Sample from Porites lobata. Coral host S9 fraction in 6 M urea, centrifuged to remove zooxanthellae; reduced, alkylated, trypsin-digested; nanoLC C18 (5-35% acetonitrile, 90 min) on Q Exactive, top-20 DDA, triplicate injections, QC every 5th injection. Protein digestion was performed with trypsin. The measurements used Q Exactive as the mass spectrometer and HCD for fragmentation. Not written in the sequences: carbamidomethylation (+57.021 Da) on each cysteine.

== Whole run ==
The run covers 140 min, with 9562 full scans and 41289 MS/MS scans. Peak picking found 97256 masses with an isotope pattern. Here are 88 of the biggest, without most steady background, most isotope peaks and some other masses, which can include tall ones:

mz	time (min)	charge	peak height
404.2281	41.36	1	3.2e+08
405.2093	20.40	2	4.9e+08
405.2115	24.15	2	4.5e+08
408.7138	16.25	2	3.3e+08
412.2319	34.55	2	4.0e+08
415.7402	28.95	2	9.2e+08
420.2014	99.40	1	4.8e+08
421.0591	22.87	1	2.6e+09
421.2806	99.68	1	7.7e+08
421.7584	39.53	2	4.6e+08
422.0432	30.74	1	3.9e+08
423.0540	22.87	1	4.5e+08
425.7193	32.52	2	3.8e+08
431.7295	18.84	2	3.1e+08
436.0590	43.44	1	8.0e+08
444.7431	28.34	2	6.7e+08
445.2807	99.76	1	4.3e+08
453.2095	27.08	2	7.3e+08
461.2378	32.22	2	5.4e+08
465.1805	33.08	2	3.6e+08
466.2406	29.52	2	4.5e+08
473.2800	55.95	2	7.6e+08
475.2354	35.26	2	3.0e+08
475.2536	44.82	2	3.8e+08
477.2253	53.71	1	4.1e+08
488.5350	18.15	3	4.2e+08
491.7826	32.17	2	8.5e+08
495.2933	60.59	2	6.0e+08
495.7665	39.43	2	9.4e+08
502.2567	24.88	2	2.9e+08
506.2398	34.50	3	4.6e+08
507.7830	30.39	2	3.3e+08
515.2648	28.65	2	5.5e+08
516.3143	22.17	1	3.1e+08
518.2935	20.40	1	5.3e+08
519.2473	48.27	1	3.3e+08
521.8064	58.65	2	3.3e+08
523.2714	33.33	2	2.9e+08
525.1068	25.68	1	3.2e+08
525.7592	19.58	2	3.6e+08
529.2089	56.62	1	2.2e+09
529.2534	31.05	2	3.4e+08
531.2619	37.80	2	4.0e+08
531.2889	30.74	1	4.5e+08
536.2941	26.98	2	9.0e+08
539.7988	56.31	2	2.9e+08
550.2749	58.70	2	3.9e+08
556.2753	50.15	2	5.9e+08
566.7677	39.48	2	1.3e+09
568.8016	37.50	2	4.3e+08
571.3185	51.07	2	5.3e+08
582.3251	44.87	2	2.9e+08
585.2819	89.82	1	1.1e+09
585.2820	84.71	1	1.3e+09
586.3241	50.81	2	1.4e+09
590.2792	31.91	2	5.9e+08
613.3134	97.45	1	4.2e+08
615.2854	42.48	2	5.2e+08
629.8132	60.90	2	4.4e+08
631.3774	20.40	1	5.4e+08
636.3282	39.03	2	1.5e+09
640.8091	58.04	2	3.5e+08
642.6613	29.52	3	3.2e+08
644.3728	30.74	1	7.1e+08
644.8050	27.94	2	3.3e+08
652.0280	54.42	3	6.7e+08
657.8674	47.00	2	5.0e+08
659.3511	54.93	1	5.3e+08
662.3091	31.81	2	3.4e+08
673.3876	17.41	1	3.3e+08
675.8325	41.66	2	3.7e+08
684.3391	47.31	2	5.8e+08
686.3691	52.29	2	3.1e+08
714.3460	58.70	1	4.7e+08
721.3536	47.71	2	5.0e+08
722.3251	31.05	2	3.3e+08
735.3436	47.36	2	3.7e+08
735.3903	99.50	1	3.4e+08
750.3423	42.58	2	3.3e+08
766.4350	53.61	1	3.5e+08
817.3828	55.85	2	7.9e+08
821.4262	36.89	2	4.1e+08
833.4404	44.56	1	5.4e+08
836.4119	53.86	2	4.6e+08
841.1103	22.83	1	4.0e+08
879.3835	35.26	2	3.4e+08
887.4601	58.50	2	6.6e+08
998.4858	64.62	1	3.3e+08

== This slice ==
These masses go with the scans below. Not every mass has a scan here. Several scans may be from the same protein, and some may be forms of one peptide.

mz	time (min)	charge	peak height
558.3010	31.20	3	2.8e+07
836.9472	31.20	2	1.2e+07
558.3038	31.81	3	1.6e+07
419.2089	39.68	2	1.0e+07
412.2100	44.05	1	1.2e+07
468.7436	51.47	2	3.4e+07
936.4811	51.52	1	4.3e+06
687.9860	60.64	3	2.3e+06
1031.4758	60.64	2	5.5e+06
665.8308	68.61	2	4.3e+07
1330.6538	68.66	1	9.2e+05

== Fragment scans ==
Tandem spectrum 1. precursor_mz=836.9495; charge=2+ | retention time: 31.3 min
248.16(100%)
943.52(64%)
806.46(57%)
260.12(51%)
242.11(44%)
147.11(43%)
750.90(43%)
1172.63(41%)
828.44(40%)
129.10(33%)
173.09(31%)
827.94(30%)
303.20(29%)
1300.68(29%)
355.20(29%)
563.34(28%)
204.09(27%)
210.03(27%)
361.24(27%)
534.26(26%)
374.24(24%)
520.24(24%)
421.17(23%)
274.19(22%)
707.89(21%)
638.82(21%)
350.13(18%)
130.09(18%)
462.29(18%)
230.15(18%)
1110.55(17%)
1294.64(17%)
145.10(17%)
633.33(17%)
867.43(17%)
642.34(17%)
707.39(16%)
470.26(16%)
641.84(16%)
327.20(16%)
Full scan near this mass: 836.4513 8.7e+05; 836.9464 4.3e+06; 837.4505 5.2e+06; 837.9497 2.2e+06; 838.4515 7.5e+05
Proposed peptide: TASIQTQHGSVTTITK
Confidence: 0.99
Fragment ions: y1 +K = 147.11, y2 +T = 248.16, y3 +I = 361.24, y4 +T = 462.29, y5 +T = 563.34, y8 +GSV = 806.46, y9 +H = 943.52, y11 +TQ = 1172.63, y12 +Q = 1300.68, y13++ +I = 707.39, y14++ +S = 750.90, b2 +TA = 173.09, b3 +S = 260.12, b8 = 867.43, b11 +GSV = 1110.55, y1-H2O = 129.10, y1-NH3 = 130.09, y2-H2O = 230.15, y12-H2O++ = 641.84, y12-NH3++ = 642.34, b3-H2O = 242.11, b4-H2O = 355.20, b13-H2O = 1294.64, a2 = 145.10, parent-H2O++ = 827.94, parent-NH3++ = 828.44, y13++ isotope = 707.89

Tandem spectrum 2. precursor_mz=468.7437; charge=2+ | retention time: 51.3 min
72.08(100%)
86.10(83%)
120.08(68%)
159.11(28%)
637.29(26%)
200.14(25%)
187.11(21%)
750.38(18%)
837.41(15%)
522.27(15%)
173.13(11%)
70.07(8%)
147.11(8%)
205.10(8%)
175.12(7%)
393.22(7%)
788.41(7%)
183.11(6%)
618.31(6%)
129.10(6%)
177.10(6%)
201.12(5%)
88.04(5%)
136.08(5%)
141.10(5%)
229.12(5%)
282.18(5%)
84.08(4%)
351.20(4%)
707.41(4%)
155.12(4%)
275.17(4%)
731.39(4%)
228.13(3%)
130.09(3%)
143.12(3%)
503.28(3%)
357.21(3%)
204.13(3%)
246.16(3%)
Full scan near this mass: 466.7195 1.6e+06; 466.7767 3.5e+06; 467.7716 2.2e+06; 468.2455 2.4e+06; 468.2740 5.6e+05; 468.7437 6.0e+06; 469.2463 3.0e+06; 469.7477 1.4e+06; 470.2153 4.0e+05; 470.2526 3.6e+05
Proposed peptide: VSLDEFAR
Confidence: 0.99
Fragment ions: y1 +R = 175.12, y2 +A = 246.16, y3 +F = 393.22, y4 +E = 522.27, y5 +D = 637.29, y6 +L = 750.38, y7 +S = 837.41, b2 +VS = 187.11, b3-H2O = 282.18, a2 = 159.11, SL-CO internal = 173.13, SL-H2O internal = 183.11, SL internal = 201.12, LD internal = 229.12, V immonium = 72.08, L/I immonium = 86.10, D immonium = 88.04, F immonium = 120.08

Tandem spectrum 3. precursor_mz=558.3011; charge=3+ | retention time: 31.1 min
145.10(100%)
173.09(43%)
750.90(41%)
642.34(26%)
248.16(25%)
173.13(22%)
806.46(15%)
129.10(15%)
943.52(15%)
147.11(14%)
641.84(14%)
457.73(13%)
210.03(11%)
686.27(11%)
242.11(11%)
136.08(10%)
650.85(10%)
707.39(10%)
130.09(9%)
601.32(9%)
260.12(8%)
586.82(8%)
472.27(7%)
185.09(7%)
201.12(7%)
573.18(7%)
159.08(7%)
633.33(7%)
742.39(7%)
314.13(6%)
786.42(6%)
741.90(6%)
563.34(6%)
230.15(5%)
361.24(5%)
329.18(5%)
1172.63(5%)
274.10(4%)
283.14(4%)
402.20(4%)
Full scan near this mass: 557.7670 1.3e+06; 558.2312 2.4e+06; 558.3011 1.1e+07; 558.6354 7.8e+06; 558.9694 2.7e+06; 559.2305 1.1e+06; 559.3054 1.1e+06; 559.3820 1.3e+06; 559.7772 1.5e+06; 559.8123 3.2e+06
Same neutral mass as scan 1, in a different charge state and at about the same time. Recurring here: that scan's y2, y3, y5, y8, y9, y11, y13++ and y14++.
Proposed peptide: TASIQTQHGSVTTITK
Confidence: 0.99
Fragment ions: y1 +K = 147.11, y2 +T = 248.16, y3 +I = 361.24, y5 +TT = 563.34, y8 +GSV = 806.46, y9 +H = 943.52, y9++ = 472.27, y11 +TQ = 1172.63, y11++ = 586.82, y12++ +Q = 650.85, y13++ +I = 707.39, y14++ +S = 750.90, y15++ +A = 786.42, b2 +TA = 173.09, b3 +S = 260.12, y1-H2O = 129.10, y1-NH3 = 130.09, y2-H2O = 230.15, y12-H2O++ = 641.84, y12-NH3++ = 642.34, y14-H2O++ = 741.90, y14-NH3++ = 742.39, b3-H2O = 242.11, a2 = 145.10, AS internal = 159.08, SI-CO internal = 173.13, SI internal = 201.12, SIQ internal = 329.18

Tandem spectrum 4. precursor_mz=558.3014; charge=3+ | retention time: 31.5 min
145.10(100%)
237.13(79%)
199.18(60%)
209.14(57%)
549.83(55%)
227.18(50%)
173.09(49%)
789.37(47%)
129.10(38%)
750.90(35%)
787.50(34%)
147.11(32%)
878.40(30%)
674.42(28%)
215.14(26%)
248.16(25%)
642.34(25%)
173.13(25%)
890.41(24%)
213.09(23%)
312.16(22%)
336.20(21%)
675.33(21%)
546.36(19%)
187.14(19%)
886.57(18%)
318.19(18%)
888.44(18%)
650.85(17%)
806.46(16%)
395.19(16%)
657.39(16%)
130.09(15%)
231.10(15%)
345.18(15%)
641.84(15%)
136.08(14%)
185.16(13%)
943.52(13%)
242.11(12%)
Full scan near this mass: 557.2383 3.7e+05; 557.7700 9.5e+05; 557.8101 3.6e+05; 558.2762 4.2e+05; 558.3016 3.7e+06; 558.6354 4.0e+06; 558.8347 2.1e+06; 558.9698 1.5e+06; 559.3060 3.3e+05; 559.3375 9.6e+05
Same precursor as scan 3 and at about the same time. Shared peaks include that scan's b2, y1, y2, y8, y9, y12++ and y14++.
Proposed peptide: TASIQTQHGSVTTITK
Confidence: 0.90
Fragment ions: y1 +K = 147.11, y2 +T = 248.16, y8 = 806.46, y9 +H = 943.52, y12++ +QTQ = 650.85, y14++ +SI = 750.90, b2 +TA = 173.09, y1-H2O = 129.10, y1-NH3 = 130.09, y12-H2O++ = 641.84, y12-NH3++ = 642.34, b3-H2O = 242.11, a2 = 145.10

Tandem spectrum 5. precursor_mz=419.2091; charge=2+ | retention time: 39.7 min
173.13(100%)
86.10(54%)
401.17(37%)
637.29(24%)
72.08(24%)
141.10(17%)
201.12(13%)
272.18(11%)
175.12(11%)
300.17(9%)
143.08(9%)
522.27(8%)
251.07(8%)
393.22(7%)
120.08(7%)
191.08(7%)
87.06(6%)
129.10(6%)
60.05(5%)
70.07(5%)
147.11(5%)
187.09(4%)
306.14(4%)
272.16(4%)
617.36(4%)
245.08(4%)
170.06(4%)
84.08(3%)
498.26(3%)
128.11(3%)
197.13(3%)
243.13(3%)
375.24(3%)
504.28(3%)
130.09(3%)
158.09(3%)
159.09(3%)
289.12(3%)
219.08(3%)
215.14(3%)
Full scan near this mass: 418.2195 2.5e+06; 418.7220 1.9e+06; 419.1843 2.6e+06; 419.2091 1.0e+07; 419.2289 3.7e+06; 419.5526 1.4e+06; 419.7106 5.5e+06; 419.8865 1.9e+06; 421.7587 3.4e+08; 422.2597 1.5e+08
Against scan 2, this peptide measures about 99.07 Da lighter. Recurring here: scan 2's y1, y3, y4 and y5.
Proposed peptide: SLDEFAR
Confidence: 0.90
Fragment ions: y1 +R = 175.12, y3 +FA = 393.22, y4 +E = 522.27, y5 +D = 637.29, b2 +SL = 201.12, y1-NH3 = 158.09, a1 = 60.05, a2 = 173.13, DE internal = 245.08, L/I immonium = 86.10, F immonium = 120.08

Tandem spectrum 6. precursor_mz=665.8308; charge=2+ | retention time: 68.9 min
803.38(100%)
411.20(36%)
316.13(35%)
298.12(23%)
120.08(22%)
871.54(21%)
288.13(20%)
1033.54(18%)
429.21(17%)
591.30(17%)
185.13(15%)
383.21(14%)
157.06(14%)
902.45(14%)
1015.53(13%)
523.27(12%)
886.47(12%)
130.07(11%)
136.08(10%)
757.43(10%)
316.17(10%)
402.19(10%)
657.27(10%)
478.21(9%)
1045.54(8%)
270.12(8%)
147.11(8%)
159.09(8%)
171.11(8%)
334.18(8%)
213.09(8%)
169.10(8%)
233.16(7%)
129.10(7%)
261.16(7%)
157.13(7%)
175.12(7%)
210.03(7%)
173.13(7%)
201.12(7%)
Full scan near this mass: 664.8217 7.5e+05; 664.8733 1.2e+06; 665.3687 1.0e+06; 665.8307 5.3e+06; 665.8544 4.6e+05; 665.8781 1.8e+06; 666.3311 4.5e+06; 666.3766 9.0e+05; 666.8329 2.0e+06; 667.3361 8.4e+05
Proposed peptide: EWLVPDLSEDK
Confidence: 0.99
Fragment ions: y1 +K = 147.11, y4 +SED = 478.21, y5 +L = 591.30, y7 +PD = 803.38, y7++ = 402.19, y8 +V = 902.45, y9 +L = 1015.53, b2 +EW = 316.13, b3 +L = 429.21, y1-H2O = 129.10, b2-H2O = 298.12, b3-H2O = 411.20, a2 = 288.13, LS-CO internal = 173.13, LS internal = 201.12, PD internal = 213.09, PDLSED internal = 657.27, W immonium = 159.09

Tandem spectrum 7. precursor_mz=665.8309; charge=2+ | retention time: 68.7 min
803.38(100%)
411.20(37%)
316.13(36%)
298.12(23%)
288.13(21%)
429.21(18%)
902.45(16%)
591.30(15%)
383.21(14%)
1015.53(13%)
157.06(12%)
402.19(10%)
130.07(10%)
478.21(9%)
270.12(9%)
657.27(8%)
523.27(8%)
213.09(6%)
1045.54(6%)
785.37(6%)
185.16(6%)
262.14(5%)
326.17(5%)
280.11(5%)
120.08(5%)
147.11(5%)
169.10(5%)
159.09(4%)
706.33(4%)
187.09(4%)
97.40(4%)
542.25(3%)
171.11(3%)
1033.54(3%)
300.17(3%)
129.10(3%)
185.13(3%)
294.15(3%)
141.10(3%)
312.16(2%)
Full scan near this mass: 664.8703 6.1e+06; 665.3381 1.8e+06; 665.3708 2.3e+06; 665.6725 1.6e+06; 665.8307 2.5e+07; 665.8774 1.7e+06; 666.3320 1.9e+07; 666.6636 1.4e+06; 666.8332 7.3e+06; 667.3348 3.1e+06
The same precursor as scan 6 and at about the same time. Shared peaks include that scan's b3, y1, y4, y5, y7, y7++, y8 and y9.
Proposed peptide: EWLVPDLSEDK
Confidence: 0.99
Fragment ions: y1 +K = 147.11, y2 +D = 262.14, y4 +SE = 478.21, y5 +L = 591.30, y6 +D = 706.33, y7 +P = 803.38, y7++ = 402.19, y8 +V = 902.45, y9 +L = 1015.53, b2 +EW = 316.13, b3 +L = 429.21, y1-H2O = 129.10, y7-H2O = 785.37, b2-H2O = 298.12, b3-H2O = 411.20, a2 = 288.13, PD internal = 213.09, WL internal = 300.17, VPD internal = 312.16, PDL internal = 326.17, PDLSE internal = 542.25, PDLSED internal = 657.27, W immonium = 159.09

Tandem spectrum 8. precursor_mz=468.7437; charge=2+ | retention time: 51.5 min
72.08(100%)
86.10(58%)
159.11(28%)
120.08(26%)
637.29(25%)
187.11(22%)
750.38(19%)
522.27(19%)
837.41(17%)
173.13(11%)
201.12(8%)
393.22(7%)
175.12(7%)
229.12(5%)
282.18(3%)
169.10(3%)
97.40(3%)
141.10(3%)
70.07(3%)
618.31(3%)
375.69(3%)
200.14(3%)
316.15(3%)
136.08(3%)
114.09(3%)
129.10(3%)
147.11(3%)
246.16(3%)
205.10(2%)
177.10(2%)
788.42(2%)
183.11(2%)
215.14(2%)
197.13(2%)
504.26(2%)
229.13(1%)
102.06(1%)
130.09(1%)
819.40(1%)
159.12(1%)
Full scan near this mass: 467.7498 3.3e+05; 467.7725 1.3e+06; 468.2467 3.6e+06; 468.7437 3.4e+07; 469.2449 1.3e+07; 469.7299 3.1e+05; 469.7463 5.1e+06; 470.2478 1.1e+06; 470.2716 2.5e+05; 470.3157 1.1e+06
The same precursor as scan 2 and at about the same time. The peaks in common include scan 2's b2, y1, y2, y3, y4, y5, y6 and y7.
Proposed peptide: VSLDEFAR
Confidence: 0.99
Fragment ions: y1 +R = 175.12, y2 +A = 246.16, y3 +F = 393.22, y4 +E = 522.27, y5 +D = 637.29, y6 +L = 750.38, y6++ = 375.69, y7 +S = 837.41, b2 +VS = 187.11, y2-NH3 = 229.13, y4-H2O = 504.26, y7-H2O = 819.40, b2-H2O = 169.10, b3-H2O = 282.18, a2 = 159.11, SL-CO internal = 173.13, SL-H2O internal = 183.11, SL internal = 201.12, LD internal = 229.12, SLD internal = 316.15, V immonium = 72.08, L/I immonium = 86.10, E immonium = 102.06, F immonium = 120.08

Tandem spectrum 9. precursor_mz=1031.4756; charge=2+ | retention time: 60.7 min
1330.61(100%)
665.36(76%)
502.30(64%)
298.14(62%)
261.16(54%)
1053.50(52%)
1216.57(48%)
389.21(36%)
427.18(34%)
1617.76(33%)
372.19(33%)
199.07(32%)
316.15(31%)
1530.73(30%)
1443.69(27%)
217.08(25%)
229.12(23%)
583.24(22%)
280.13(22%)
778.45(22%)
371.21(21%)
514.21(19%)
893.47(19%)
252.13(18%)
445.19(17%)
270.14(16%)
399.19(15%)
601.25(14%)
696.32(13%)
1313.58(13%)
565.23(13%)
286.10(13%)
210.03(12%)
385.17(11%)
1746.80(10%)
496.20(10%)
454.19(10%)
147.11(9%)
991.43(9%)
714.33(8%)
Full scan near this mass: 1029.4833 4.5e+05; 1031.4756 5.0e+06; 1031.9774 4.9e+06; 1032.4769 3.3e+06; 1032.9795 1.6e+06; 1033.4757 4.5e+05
Proposed peptide: ESVESSINYCDIYLQNK
Confidence: 0.99
Fragment ions: y1 +K = 147.11, y2 +N = 261.16, y3 +Q = 389.21, y4 +L = 502.30, y5 +Y = 665.36, y6 +I = 778.45, y7 +D = 893.47, y8 +C = 1053.50, y9 +Y = 1216.57, y10 +N = 1330.61, y11 +I = 1443.69, y12 +S = 1530.73, y13 +S = 1617.76, y14 +E = 1746.80, b2 +ES = 217.08, b3 +V = 316.15, b4 +E = 445.19, y3-H2O = 371.21, y3-NH3 = 372.19, y10-NH3 = 1313.58, b2-H2O = 199.07, b3-H2O = 298.14, b4-H2O = 427.18, b5-H2O = 514.21, b6-H2O = 601.25, b7-H2O = 714.33, b9-H2O = 991.43, VE internal = 229.12

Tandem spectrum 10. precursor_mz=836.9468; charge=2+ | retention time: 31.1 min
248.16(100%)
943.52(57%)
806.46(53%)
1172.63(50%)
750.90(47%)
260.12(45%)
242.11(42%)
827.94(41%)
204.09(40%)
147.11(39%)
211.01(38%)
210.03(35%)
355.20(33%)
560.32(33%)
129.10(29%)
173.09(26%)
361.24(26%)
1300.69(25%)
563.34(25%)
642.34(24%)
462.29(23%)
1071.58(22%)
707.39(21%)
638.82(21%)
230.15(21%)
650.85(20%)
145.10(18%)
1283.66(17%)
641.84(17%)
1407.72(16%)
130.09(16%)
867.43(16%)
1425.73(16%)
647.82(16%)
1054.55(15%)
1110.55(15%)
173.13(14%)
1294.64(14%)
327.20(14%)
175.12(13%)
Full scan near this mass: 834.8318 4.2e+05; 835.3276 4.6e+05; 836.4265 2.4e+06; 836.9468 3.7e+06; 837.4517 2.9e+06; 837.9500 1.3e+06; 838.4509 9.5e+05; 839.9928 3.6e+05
The same neutral mass as scan 3, at another charge and at about the same time. The peaks in common include that scan's y3, y5, y8, y9, y11, y12++, y13++ and y14++.
Proposed peptide: TASIQTQHGSVTTITK
Confidence: 0.99
Fragment ions: y1 +K = 147.11, y2 +T = 248.16, y3 +I = 361.24, y4 +T = 462.29, y5 +T = 563.34, y8 +GSV = 806.46, y9 +H = 943.52, y10 +Q = 1071.58, y11 +T = 1172.63, y12 +Q = 1300.69, y12++ = 650.85, y13++ +I = 707.39, y14++ +S = 750.90, b2 +TA = 173.09, b3 +S = 260.12, b8 = 867.43, b11 +GSV = 1110.55, b14 +TTI = 1425.73, y1-H2O = 129.10, y1-NH3 = 130.09, y2-H2O = 230.15, y10-NH3 = 1054.55, y12-NH3 = 1283.66, y12-H2O++ = 641.84, y12-NH3++ = 642.34, b3-H2O = 242.11, b4-H2O = 355.20, b13-H2O = 1294.64, b13-H2O++ = 647.82, b14-H2O = 1407.72, a2 = 145.10, parent-H2O++ = 827.94

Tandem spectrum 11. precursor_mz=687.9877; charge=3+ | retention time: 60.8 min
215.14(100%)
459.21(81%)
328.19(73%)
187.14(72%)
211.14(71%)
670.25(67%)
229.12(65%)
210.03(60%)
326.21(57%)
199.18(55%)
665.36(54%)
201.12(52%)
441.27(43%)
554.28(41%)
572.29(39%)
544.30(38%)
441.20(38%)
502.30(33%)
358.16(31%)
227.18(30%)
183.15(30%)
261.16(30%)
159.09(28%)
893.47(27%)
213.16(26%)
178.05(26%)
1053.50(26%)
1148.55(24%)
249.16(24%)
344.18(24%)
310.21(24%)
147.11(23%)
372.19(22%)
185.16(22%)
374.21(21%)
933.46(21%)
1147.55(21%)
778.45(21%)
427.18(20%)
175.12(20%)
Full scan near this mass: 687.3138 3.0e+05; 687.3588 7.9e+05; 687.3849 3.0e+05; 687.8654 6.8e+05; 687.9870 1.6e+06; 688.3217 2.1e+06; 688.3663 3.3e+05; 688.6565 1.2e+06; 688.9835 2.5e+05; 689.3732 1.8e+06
Same neutral mass as scan 9, in a different charge state and at about the same time. Shared peaks include scan 9's y1, y2, y4, y5, y6, y7 and y8.
Proposed peptide: ESVESSINYCDIYLQNK
Confidence: 0.90
Fragment ions: y1 +K = 147.11, y2 +N = 261.16, y4 +LQ = 502.30, y5 +Y = 665.36, y6 +I = 778.45, y7 +D = 893.47, y8 +C = 1053.50, y3-NH3 = 372.19, b4-H2O = 427.18

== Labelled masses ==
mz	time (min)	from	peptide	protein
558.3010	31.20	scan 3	TASIQTQHGSVTTITK	Uncharacterized protein (A0ABN8P0M1)
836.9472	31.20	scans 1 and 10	TASIQTQHGSVTTITK	Uncharacterized protein (A0ABN8P0M1)
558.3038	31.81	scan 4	TASIQTQHGSVTTITK	Uncharacterized protein (A0ABN8P0M1)
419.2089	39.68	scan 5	SLDEFAR	Uncharacterized protein (A0ABN8P0M1)
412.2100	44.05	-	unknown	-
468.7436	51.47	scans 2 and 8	VSLDEFAR	Uncharacterized protein (A0ABN8P0M1)
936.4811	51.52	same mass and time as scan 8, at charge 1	VSLDEFAR	Uncharacterized protein (A0ABN8P0M1)
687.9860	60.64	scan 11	ESVESSINYCDIYLQNK	Uncharacterized protein (A0ABN8P0M1)
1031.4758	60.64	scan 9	ESVESSINYCDIYLQNK	Uncharacterized protein (A0ABN8P0M1)
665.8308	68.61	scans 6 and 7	EWLVPDLSEDK	Uncharacterized protein (A0ABN8P0M1)
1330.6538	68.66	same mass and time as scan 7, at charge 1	EWLVPDLSEDK	Uncharacterized protein (A0ABN8P0M1)

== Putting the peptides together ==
- Scans 1, 2, 3, 4, 5, 6, 7, 8, 9, 10 and 11: 5 peptides of Uncharacterized protein (PLOB_00033633, A0ABN8P0M1). These scans cover residues 852-867, 941-959 and 963-979 of its 3130 residues.